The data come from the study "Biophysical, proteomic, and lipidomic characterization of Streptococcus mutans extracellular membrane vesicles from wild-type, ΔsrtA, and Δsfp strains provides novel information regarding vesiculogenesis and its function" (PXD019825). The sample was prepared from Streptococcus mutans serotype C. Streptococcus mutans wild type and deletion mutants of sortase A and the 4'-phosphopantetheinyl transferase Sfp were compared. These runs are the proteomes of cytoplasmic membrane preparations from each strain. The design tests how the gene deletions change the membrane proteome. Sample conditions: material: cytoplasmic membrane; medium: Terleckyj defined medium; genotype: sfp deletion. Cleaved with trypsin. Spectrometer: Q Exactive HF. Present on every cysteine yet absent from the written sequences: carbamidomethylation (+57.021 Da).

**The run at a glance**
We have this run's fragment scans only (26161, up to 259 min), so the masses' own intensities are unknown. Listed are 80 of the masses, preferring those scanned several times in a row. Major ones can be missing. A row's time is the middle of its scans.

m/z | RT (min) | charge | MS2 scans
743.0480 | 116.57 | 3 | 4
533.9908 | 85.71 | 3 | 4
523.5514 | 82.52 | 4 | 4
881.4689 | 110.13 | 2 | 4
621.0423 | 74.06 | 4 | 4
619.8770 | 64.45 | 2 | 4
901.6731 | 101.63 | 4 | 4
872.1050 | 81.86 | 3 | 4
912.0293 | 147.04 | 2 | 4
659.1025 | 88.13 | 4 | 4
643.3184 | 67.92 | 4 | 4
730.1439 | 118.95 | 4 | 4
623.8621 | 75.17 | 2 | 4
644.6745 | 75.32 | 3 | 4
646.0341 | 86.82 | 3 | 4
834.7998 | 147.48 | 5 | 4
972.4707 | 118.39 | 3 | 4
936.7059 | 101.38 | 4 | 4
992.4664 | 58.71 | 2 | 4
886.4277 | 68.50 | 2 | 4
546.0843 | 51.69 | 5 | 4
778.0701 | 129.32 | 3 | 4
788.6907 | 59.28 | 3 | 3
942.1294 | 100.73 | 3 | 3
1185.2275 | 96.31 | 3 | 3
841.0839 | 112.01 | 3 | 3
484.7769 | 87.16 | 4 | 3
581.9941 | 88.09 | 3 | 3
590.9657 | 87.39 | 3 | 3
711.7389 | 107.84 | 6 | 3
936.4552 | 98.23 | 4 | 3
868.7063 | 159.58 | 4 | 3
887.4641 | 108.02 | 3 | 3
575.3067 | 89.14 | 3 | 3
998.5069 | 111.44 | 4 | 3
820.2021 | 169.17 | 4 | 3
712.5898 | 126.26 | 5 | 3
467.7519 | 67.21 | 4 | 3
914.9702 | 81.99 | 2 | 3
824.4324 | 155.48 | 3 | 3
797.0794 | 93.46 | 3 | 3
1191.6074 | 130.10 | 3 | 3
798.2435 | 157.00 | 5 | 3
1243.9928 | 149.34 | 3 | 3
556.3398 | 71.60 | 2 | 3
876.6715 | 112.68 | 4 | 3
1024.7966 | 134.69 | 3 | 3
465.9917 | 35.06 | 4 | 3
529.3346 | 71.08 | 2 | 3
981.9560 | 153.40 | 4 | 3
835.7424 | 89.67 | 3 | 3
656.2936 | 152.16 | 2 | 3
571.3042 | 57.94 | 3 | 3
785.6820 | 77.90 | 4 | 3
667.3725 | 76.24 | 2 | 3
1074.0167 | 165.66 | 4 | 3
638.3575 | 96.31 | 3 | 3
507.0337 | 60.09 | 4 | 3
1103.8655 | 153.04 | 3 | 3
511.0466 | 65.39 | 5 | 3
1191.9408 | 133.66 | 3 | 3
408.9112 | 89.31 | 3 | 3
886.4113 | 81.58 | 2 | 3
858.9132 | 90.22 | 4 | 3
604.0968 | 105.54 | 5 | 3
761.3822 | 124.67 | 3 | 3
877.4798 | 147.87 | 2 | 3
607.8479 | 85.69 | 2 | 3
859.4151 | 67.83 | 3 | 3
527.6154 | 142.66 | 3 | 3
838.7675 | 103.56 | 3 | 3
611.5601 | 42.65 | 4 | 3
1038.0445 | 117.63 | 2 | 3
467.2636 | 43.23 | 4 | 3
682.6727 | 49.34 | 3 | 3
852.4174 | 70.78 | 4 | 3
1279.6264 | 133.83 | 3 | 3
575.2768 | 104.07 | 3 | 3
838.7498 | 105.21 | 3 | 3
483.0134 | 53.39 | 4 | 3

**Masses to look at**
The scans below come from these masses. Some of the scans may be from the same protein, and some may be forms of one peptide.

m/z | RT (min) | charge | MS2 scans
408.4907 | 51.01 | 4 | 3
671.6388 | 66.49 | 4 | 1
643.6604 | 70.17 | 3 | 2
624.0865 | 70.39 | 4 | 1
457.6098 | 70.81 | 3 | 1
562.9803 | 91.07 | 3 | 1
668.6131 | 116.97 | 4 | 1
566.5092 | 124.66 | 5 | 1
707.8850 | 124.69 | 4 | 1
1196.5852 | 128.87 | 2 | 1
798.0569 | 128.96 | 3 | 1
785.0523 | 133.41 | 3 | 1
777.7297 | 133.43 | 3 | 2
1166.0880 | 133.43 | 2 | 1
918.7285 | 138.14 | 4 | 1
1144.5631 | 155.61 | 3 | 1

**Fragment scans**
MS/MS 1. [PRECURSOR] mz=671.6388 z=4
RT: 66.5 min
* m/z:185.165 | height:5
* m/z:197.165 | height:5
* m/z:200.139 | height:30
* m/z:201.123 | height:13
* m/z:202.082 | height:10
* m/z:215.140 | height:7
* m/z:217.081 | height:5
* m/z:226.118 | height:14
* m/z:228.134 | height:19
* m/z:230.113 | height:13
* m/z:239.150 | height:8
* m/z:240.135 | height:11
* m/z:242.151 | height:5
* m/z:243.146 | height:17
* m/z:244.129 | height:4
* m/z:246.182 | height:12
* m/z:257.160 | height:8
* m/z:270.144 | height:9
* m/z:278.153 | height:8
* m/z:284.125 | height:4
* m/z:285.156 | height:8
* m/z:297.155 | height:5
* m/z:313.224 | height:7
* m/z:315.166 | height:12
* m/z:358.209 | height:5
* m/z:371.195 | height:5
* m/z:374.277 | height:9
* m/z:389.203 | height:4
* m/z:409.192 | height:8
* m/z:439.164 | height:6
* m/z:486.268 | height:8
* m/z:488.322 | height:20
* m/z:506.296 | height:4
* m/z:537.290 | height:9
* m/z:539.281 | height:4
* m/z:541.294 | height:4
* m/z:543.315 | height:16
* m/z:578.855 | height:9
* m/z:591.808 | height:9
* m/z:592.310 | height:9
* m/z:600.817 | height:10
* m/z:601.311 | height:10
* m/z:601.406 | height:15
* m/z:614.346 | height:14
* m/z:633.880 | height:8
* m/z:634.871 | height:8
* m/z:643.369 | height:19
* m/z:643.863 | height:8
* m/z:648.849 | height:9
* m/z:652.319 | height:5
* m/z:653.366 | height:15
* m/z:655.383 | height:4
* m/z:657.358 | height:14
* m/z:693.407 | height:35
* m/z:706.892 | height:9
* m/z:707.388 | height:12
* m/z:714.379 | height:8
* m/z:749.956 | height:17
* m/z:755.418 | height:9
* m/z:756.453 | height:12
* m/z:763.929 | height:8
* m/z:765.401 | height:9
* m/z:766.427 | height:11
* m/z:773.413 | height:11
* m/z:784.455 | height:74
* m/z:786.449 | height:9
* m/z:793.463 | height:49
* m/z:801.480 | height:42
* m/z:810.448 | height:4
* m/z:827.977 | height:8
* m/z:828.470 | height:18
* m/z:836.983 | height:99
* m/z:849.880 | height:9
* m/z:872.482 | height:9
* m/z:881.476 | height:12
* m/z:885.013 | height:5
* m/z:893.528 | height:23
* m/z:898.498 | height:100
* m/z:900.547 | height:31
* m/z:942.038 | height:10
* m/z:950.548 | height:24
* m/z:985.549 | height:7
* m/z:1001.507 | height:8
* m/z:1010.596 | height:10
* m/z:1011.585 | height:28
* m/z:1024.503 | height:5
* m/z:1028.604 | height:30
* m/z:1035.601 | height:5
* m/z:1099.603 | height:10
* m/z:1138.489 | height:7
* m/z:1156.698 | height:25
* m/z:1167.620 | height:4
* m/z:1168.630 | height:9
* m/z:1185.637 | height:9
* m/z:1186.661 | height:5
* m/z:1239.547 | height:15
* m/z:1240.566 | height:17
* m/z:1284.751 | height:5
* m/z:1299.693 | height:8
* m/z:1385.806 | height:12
Peak identities: a2 215.140 | b3 371.195 | b5 541.294 | b9^2 543.315 | b10-H2O^2 591.808 | b10-NH3^2 592.310 | b10^2 600.817 | b11-NH3^2 648.849 | b11^2 657.358 | b14-H2O^2 810.448 | y17-NH3^2 985.549 | y9-H2O 1028.604
Matches:
1) LEQAVRQIFDLRPAGIIKM[+15.9949]LDLK | uncertain

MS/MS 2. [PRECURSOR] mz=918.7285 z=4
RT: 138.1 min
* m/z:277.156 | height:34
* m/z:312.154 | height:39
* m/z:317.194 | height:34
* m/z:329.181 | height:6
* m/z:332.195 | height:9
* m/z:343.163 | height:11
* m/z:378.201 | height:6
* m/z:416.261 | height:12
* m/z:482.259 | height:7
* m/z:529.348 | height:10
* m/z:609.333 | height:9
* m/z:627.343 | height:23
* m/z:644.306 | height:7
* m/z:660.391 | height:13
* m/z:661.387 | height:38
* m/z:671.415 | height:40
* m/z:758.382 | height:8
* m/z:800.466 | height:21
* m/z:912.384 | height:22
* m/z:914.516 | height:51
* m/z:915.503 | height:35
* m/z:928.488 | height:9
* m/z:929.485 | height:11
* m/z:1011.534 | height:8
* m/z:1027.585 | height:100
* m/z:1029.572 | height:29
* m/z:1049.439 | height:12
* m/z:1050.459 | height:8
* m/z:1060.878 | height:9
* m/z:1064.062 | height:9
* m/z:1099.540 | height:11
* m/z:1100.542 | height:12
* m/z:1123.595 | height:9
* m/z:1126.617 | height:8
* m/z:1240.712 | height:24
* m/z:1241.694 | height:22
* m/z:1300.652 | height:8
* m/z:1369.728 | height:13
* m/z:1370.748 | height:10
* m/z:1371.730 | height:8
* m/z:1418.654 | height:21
Peak identities: b2 277.156 | y3 332.195 | b3 378.201 | y9 912.384 | y10 1049.439 | b28-NH3^2 1371.730 | y15 1418.654
Matches:
1) LYTNPDVIGVETAGALKNIIAVGAGALHGMGYGDNAK via the M+1 peak | uncertain
2) LYTNPDVIGVETAGALKN[+0.9840]IIAVGAGALHGMGYGDNAK | outside chance
3) LYTN[+0.9840]PDVIGVETAGALKNIIAVGAGALHGMGYGDNAK | outside chance
The 1 Da shift has two readings: isotope or deamidation.

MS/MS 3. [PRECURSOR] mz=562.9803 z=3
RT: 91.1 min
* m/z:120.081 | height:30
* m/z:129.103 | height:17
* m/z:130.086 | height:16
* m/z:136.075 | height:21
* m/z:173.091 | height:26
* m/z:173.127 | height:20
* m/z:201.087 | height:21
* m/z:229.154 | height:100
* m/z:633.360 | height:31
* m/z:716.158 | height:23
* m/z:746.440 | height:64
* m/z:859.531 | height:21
Peak identities: y1-H2O 129.103 | y1-NH3 130.086 | a2 173.091 | b2 201.087 | y6 633.360 | y7 746.440 | y8 859.531
Matches:
1) AEALDNITILTNVATK | probable

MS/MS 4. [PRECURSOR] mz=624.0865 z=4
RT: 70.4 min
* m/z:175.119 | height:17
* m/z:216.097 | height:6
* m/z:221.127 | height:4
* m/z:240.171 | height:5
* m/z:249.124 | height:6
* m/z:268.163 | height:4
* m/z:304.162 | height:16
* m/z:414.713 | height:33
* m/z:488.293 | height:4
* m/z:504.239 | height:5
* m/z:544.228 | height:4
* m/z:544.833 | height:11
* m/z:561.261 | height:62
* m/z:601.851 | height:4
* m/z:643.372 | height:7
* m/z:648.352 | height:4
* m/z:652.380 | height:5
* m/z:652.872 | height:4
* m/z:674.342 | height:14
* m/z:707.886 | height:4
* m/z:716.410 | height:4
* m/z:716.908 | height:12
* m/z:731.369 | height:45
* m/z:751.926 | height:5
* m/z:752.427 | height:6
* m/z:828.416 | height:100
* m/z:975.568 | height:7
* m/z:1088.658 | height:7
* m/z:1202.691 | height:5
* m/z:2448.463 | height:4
Peak identities: y1 175.119 | internal NT 216.097 | internal TF-CO 221.127 | internal TF 249.124 | internal PGI 268.163 | y2 304.162 | y8^2 414.713 | b8^2 488.293 | y4 504.239 | y5-NH3 544.228 | b9^2 544.833 | y5 561.261 | b10^2 601.851 | b11-H2O^2 643.372 | b11^2 652.380 | y6 674.342 | b13-NH3^2 707.886 | b13^2 716.410 | y7 731.369 | b14^2 751.926 | b14^2 isotope 752.427 | y8 828.416 | b8 975.568 | b9 1088.658 | b10 1202.691
Matches:
1) FKRPVVTFINTAGAYPGIGAEER | secure

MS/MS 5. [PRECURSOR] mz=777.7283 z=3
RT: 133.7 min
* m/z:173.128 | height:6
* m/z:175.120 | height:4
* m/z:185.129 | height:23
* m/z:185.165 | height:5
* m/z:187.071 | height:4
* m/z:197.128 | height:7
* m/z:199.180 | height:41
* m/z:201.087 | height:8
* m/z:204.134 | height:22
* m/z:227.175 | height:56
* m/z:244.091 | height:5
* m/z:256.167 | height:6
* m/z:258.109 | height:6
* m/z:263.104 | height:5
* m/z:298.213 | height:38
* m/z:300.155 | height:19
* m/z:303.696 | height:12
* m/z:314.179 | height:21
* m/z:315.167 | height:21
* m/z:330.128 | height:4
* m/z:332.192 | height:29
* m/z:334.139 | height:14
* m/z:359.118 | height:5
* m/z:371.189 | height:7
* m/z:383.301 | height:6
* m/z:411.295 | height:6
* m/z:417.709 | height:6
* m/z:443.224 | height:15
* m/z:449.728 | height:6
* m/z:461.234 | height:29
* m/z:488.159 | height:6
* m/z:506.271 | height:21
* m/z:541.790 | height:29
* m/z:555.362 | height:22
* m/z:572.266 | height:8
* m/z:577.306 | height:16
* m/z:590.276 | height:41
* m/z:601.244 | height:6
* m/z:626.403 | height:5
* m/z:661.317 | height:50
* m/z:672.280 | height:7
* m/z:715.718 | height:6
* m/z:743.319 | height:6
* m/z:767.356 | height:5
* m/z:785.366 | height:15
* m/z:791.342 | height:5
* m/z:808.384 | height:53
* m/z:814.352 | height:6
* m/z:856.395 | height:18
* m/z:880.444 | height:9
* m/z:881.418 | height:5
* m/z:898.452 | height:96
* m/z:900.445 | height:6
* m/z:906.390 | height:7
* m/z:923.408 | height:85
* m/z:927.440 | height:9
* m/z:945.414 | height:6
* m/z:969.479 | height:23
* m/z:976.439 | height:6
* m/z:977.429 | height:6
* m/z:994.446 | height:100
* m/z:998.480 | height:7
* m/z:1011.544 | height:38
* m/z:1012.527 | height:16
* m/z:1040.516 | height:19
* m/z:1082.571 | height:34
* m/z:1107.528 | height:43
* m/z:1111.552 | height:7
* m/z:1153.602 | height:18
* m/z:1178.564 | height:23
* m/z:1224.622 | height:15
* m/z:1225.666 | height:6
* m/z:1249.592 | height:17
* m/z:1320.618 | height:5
Peak identities: internal LA 185.129 | internal AD 187.071 | a2 199.180 | internal AE 201.087 | y2 204.134 | b2 227.175 | internal DQ 244.091 | internal LAA 256.167 | internal EQ 258.109 | internal DF 263.104 | b3 298.213 | internal DLA 300.155 | y3-H2O 314.179 | y3-NH3 315.167 | internal AEE 330.128 | y3 332.192 | internal ADF 334.139 | internal DQD 359.118 | internal DLAA 371.189 | a4 383.301 | b4 411.295 | y4-H2O 443.224 | y4 461.234 | internal EDQD 488.159 | y5-H2O 572.266 | y5 590.276 | y6 661.317 | y7 808.384 | b8-H2O 880.444 | b8-NH3 881.418 | b8 898.452 | y8-NH3 906.390 | y8 923.408 | y9-H2O 976.439 | y9-NH3 977.429 | y9 994.446 | b9 1011.544 | b10 1082.571 | y10 1107.528 | b11 1153.602 | y11 1178.564 | y12 1249.592
Matches:
1) ILAIEDQDLAAALADFAEEQGK | secure

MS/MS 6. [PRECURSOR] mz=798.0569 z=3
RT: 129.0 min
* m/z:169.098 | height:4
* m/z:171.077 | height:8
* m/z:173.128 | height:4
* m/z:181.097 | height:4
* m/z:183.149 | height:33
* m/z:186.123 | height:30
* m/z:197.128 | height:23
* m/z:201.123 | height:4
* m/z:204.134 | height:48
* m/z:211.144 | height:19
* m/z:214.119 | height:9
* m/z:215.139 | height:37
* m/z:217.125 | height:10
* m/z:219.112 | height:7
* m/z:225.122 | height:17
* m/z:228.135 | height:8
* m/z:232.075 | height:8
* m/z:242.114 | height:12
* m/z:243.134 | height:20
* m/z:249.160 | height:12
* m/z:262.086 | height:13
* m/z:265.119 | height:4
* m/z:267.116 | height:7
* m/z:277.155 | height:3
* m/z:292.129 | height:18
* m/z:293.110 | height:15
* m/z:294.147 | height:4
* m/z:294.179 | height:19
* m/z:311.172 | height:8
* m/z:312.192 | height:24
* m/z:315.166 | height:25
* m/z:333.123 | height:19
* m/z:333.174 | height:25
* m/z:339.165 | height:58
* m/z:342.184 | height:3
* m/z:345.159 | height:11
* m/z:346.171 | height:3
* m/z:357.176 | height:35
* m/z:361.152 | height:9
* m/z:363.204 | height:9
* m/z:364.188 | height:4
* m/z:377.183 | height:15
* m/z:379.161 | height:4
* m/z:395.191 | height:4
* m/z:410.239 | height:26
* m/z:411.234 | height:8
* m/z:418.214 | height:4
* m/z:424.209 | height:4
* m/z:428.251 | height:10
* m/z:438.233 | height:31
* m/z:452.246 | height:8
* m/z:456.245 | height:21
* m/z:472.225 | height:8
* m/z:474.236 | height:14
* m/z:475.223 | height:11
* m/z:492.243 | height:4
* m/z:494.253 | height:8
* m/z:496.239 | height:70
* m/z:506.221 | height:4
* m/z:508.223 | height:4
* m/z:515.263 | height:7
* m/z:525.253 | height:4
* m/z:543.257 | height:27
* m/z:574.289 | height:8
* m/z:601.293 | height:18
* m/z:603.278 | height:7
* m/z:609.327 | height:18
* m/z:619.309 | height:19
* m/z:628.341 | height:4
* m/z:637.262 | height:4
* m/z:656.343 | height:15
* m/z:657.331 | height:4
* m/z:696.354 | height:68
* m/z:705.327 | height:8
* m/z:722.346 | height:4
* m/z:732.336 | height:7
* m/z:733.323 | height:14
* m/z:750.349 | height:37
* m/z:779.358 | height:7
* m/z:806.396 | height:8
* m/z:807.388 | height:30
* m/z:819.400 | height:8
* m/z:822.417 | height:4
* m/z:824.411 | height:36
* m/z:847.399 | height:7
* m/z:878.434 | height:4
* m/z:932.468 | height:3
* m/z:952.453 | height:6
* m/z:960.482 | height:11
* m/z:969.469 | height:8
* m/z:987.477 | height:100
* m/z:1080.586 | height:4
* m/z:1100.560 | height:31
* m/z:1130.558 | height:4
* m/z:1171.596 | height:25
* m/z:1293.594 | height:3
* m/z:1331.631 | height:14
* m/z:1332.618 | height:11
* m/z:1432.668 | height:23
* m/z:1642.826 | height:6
Peak identities: internal SI-CO 173.128 | internal PI-CO 183.149 | y2-H2O 186.123 | internal SI 201.123 | y2 204.134 | internal PI 211.144 | internal NV 214.119 | a2 215.139 | b2-H2O 225.122 | internal LN 228.135 | internal CA 232.075 | b2 243.134 | internal IY-CO 249.160 | internal TC 262.086 | internal IY 277.155 | internal YQ 292.129 | internal PIT-H2O 294.179 | internal PIT 312.192 | y3-H2O 315.166 | internal TCA 333.123 | y3 333.174 | b3-H2O 339.165 | internal MPI 342.184 | internal CAI 345.159 | b3 357.176 | internal YQS-H2O 361.152 | internal SIY 364.188 | internal NVY 377.183 | internal YQS 379.161 | a4 428.251 | b4-H2O 438.233 | b4 456.245 | internal PITC 472.225 | internal IYQS 492.243 | y4 496.239 | internal NVYM 508.223 | internal PITCA 543.257 | b5-H2O 601.293 | y5 609.327 | b5 619.309 | internal PITCAI 656.343 | y6 696.354 | b6-H2O 732.336 | b6-NH3 733.323 | b6 750.349 | y7-H2O 806.396 | y7-NH3 807.388 | y7 824.411 | b7 847.399 | b8 960.482 | y8-H2O 969.469 | y8 987.477 | y9 1100.560 | y10 1171.596 | y11 1331.631 | y12 1432.668 | y14 1642.826
Matches:
1) ELNVYMPITCAIYQSIYEGK | secure

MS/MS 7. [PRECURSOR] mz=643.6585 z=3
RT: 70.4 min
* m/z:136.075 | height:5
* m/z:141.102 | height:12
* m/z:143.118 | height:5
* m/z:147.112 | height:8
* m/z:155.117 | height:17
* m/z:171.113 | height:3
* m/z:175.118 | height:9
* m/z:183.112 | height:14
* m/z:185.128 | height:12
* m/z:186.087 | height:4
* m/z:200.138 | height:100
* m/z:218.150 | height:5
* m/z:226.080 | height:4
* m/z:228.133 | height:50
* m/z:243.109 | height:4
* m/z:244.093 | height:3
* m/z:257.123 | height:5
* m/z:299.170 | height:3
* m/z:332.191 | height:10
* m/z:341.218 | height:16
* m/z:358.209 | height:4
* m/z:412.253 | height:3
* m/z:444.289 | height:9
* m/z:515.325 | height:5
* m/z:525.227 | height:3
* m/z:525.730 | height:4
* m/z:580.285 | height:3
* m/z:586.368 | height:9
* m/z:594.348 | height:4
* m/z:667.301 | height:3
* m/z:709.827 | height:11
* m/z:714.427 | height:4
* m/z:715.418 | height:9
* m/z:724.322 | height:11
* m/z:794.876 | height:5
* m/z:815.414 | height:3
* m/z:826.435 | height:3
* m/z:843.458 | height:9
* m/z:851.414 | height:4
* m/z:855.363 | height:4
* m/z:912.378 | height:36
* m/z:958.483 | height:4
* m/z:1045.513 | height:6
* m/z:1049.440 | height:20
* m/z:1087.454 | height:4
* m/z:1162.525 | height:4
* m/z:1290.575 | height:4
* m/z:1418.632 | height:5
Peak identities: Y immonium 136.075 | internal AV-CO 143.118 | y1 147.112 | internal AV 171.113 | internal IA 185.128 | internal NA 186.087 | a2 200.138 | y2 218.150 | b2 228.133 | internal GAGA 257.123 | internal AVGA 299.170 | y3 332.191 | b3 341.218 | b4 412.253 | y10^2 525.227 | y10^2 isotope 525.730 | y6 667.301 | y15^2 709.827 | y7 724.322 | y17^2 794.876 | y18^2 851.414 | y8 855.363 | y9 912.378 | y10 1049.440 | y11 1162.525 | y13 1290.575 | y15 1418.632
Matches:
1) NIIAVGAGALHGMGYGDNAK | secure

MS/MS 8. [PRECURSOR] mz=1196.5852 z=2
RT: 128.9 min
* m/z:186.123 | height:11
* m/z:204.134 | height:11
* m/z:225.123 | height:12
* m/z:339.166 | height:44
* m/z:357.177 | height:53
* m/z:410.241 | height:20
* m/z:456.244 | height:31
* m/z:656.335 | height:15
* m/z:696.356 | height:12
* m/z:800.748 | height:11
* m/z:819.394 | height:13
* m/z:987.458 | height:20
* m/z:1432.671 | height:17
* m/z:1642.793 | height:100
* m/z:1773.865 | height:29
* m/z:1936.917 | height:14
Same neutral mass as scan 6, in a different charge state and at about the same time. Recurring here: that scan's b3, b4, y2, y6 and y12.
Peak identities: y2-H2O 186.123 | y2 204.134 | b2-H2O 225.123 | b3-H2O 339.166 | b3 357.177 | b4 456.244 | y6 696.356 | y12 1432.671 | y15 1773.865 | y16 1936.917
Matches:
1) ELNVYMPITCAIYQSIYEGK | probable

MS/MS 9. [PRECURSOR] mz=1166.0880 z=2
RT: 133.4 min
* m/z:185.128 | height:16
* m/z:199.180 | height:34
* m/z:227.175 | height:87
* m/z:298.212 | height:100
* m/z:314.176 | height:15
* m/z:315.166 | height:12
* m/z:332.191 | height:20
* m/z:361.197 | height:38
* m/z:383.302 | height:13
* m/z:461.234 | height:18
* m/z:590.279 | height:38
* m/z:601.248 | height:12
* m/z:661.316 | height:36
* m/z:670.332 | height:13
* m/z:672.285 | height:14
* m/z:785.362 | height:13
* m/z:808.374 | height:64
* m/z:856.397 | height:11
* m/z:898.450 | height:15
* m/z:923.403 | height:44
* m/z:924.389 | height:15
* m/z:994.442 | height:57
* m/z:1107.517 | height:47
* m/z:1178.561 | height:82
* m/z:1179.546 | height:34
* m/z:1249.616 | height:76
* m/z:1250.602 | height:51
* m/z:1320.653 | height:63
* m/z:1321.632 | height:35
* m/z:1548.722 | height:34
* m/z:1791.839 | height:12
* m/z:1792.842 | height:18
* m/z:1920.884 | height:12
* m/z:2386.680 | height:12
Same neutral mass as scan 5, at another charge and at about the same time. Recurring here: that scan's y5, y6, y7, y8, y9, y10, y11 and y12.
Peak identities: internal LA 185.128 | a2 199.180 | b2 227.175 | b3 298.212 | y3-NH3 315.166 | y3 332.191 | y4 461.234 | y5 590.279 | y6 661.316 | y7 808.374 | b8 898.450 | y8 923.403 | y9 994.442 | y10 1107.517 | y11 1178.561 | y12 1249.616 | y13 1320.653 | y17 1791.839 | y17 isotope 1792.842 | y18 1920.884
Matches:
1) ILAIEDQDLAAALADFAEEQGK | secure

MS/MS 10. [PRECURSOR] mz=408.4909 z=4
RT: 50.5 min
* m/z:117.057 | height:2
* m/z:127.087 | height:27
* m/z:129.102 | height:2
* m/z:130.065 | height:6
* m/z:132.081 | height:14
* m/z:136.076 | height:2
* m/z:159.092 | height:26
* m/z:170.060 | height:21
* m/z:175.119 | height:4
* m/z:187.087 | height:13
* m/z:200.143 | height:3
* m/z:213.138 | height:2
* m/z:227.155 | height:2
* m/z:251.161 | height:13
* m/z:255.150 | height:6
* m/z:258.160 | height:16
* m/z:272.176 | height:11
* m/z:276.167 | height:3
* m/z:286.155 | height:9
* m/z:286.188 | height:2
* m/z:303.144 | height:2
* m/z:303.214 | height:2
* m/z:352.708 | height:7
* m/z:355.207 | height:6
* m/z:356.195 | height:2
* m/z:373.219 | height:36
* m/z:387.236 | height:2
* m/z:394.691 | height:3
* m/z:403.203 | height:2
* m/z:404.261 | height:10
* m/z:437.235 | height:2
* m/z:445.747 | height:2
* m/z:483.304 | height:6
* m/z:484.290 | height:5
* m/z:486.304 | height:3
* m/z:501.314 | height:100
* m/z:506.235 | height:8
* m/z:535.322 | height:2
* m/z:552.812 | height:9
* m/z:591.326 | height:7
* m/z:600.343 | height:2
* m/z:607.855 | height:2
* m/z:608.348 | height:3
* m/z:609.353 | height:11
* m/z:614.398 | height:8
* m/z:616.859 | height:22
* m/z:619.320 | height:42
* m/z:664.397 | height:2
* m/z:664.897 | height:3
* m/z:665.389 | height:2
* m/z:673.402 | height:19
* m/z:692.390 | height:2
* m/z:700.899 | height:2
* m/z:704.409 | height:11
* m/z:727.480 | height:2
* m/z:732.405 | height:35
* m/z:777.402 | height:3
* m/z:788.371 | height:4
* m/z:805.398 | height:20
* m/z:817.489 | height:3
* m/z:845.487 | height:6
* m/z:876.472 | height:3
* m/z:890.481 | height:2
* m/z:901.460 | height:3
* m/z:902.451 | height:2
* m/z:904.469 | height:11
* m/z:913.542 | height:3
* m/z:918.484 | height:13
Peak identities: no ion series assigned
Matches: no peptide assigned

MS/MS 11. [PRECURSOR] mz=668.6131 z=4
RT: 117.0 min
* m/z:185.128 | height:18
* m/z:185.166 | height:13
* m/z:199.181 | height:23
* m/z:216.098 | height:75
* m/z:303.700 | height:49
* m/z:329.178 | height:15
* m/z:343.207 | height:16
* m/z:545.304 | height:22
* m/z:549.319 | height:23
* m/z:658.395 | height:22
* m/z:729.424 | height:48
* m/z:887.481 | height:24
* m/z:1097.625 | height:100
Peak identities: b2 216.098 | b3 329.178 | y9^2 549.319 | y7 887.481 | y9 1097.625
Matches:
1) TNLIEELKNLDQYPLNDLLEKR | uncertain

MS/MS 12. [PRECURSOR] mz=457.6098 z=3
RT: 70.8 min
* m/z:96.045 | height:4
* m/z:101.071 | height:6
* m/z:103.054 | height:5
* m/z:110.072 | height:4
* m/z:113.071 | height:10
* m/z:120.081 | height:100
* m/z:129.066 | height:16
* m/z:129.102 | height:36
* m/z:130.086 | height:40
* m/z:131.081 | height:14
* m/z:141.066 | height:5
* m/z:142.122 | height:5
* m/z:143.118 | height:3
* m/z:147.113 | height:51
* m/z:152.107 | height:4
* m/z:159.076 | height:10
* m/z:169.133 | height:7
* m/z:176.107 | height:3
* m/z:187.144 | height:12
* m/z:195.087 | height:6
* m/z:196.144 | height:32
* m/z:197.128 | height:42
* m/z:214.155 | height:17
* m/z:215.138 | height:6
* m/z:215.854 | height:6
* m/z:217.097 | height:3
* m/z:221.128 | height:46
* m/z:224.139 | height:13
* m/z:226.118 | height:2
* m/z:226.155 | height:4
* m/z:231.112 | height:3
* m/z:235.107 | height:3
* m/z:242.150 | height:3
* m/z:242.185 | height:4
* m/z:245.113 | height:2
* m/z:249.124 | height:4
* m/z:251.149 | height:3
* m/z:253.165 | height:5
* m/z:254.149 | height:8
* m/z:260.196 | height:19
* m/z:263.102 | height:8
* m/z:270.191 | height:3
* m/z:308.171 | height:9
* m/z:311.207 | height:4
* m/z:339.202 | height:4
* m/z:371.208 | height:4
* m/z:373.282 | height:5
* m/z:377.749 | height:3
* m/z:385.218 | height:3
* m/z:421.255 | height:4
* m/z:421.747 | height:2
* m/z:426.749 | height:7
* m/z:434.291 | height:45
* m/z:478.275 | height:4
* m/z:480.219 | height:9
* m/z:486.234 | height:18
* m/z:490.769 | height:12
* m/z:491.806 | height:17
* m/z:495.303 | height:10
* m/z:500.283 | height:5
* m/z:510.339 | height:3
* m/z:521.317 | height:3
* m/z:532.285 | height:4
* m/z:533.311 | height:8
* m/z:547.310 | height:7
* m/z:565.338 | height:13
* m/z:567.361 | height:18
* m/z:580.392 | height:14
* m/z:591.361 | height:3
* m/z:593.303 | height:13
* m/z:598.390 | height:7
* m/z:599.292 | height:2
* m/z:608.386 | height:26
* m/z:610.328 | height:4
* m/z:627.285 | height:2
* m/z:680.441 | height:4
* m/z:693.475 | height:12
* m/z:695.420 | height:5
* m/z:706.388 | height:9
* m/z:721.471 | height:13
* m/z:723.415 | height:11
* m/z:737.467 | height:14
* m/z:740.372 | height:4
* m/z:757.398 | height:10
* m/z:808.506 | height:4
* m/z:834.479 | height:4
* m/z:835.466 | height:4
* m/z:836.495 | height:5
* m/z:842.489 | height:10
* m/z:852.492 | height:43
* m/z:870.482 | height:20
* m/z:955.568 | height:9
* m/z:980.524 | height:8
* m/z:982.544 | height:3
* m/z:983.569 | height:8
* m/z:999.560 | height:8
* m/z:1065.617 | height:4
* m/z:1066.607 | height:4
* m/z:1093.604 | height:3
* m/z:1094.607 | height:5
Peak identities: a1 101.071 | F immonium 120.081 | internal AG 129.066 | y1-H2O 129.102 | y1-NH3 130.086 | y1 147.113 | y3^2 187.144 | a2 214.155 | b2-H2O 224.139 | internal PAG 226.118 | internal FD-CO 235.107 | b2 242.150 | y2-H2O 242.185 | y2 260.196 | internal FD 263.102 | internal LR 270.191 | internal PAGI 339.202 | b3-H2O 371.208 | y3 373.282 | y7^2 377.749 | internal DLR 385.218 | y8^2 434.291 | b4-H2O 486.234 | b9-H2O^2 490.769 | y9^2 491.806 | internal FDLR 532.285 | b10-H2O^2 547.310 | y10^2 565.338 | y6 598.390 | y7-NH3 737.467 | a7 842.489 | b7 870.482 | b9-H2O 980.524 | b10-H2O 1093.604 | b10-NH3 1094.607
Matches:
1) QIFDLRPAGIIK | secure

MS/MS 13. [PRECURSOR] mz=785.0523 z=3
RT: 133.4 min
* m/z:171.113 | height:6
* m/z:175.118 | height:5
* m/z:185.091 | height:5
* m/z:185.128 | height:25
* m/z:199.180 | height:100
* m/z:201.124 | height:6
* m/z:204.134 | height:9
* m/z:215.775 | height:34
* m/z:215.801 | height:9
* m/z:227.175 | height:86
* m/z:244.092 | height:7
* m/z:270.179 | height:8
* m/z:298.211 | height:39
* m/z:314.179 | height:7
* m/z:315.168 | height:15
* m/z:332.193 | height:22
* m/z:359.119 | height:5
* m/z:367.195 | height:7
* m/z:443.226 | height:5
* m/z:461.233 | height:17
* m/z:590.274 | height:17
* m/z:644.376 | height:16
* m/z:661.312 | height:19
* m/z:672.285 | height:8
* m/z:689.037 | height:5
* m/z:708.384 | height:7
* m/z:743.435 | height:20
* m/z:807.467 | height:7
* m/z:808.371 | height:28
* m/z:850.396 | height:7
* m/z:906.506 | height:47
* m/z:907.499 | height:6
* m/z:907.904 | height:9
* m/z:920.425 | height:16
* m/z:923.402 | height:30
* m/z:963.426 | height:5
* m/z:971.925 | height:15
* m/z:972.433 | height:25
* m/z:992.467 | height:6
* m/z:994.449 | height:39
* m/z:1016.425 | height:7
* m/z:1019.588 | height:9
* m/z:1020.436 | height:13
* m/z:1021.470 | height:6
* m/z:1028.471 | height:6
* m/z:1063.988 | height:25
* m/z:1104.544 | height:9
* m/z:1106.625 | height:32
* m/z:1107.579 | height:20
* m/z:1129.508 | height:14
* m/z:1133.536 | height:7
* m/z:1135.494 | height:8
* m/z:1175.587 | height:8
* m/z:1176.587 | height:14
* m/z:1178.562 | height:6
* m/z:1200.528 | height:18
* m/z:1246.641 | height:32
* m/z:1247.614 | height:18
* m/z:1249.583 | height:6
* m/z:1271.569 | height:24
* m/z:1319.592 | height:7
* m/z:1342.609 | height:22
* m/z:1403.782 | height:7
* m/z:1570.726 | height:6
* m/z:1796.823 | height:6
Relative to scan 5, this peptide measures about 21.97 Da heavier. The peaks in common include that scan's y4, y5, y6, y7, y8, y9, y11 and y12. Shifted by that mass: scan 5's b8 to 920.425, b10 to 1104.544, b11 to 1175.587.
Peak identities: internal LA 185.128 | a2 199.180 | y2 204.134 | b2 227.175 | internal DQ 244.092 | b3 298.211 | y3-H2O 314.179 | y3-NH3 315.168 | y3 332.193 | y4-H2O 443.226 | y4 461.233 | y5 590.274 | y6 661.312 | y7 808.371 | b8 920.425 | y8 923.402 | y18-NH3^2 963.426 | y18^2 971.925 | y18^2 isotope 972.433 | y9 994.449 | y19^2 1028.471 | y20^2 1063.988 | b10 1104.544 | b11 1175.587 | y11 1178.562 | b12 1246.641 | y12 1249.583 | y15 1570.726
Matches:
1) ILAIEDQDLAAALADFAEEQGK + a sodium ion in place of a proton (+21.982 Da) (site open) | probable

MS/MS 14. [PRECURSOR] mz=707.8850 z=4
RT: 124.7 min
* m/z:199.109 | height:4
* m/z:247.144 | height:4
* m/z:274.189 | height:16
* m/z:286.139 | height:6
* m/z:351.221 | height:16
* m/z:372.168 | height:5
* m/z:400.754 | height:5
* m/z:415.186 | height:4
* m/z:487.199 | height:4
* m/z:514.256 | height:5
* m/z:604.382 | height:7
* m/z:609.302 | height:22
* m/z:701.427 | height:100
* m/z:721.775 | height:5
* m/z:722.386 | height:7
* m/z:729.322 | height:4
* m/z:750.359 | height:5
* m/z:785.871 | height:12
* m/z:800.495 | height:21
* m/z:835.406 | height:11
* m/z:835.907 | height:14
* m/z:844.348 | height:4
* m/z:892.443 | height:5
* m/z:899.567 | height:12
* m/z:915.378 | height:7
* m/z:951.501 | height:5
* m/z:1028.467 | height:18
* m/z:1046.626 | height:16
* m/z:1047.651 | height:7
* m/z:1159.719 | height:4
Peak identities: internal PT 199.109 | internal FV 247.144 | internal DAV 286.139 | y6^2 351.221 | b3 372.168 | y7^2 400.754 | b4 487.199 | y5 604.382 | y6 701.427 | b6 729.322 | b13^2 750.359 | b14^2 785.871 | y7 800.495 | b15^2 835.406 | b15^2 isotope 835.907 | b7 844.348 | y8 899.567 | b8 915.378 | b9 1028.467 | y9 1046.626 | y10 1159.719
Matches:
1) AYHDLEDALKDIDAVLFVVPTKVTR | secure

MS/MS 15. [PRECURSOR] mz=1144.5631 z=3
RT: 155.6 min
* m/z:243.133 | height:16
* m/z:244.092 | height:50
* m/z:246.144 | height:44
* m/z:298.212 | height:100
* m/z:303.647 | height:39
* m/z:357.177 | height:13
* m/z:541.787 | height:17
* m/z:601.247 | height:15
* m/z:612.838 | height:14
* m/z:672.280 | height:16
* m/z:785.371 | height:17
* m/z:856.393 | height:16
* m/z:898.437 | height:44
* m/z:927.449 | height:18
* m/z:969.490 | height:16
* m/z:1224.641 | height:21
Peak identities: internal IE 243.133 | internal DQ 244.092 | y2 246.144 | b3 298.212 | y3-H2O 357.177 | b8 898.437 | b12 1224.641
Matches:
1) ILAIEDQDLAAALADFAEEQGKIAEESTNELN | uncertain

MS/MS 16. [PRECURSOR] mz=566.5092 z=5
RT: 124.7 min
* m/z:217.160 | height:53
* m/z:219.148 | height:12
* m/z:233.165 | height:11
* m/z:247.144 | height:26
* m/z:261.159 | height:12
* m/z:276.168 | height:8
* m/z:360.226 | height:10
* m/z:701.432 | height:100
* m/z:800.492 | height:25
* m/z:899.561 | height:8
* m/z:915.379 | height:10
The same neutral mass as scan 14, in a different charge state and at about the same time. Recurring here: that scan's b8, y6, y7 and y8.
Peak identities: internal FV-CO 219.148 | internal LF-CO 233.165 | internal FV 247.144 | internal LF 261.159 | y2 276.168 | internal VLF 360.226 | y6 701.432 | y7 800.492 | y8 899.561 | b8 915.379
Matches:
1) AYHDLEDALKDIDAVLFVVPTKVTR | uncertain

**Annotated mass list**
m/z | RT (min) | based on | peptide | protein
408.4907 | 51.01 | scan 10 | unassigned | -
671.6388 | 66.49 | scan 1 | LEQAVRQIFDLRPAGIIKM[+15.9949]LDLK (uncertain) | metK, if the peptide is right
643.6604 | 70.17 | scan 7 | NIIAVGAGALHGMGYGDNAK | gpsA
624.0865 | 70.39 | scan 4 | FKRPVVTFINTAGAYPGIGAEER | accA
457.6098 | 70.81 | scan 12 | QIFDLRPAGIIK | metK
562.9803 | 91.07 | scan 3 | AEALDNITILTNVATK | nox1
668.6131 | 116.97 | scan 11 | TNLIEELKNLDQYPLNDLLEKR (uncertain) | accA, if the peptide is right
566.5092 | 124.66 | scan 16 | AYHDLEDALKDIDAVLFVVPTKVTR (uncertain) | gpsA, if the peptide is right
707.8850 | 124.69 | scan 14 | AYHDLEDALKDIDAVLFVVPTKVTR | gpsA
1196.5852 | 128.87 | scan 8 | ELNVYMPITCAIYQSIYEGK | gpsA
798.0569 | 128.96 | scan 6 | ELNVYMPITCAIYQSIYEGK | gpsA
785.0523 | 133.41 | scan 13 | ILAIEDQDLAAALADFAEEQGK + a sodium ion in place of a proton (+21.982 Da) (site open) | purE
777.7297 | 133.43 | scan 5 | ILAIEDQDLAAALADFAEEQGK | purE
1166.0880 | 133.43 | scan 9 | ILAIEDQDLAAALADFAEEQGK | purE
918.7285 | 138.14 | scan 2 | LYTNPDVIGVETAGALKNIIAVGAGALHGMGYGDNAK via the M+1 peak (only a guess) | gpsA, if the peptide is right
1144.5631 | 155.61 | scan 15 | ILAIEDQDLAAALADFAEEQGKIAEESTNELN (uncertain) | purE, if the peptide is right

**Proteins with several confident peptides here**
- Scans 6, 7, 8 and 14: 3 peptides of Glycerol-3-phosphate dehydrogenase [NAD(P)+] (gpsA, Q93D83). These scans cover residues 63-87, 195-214 and 298-317 of its 339 residues. Scans 2 and 16 may belong here too.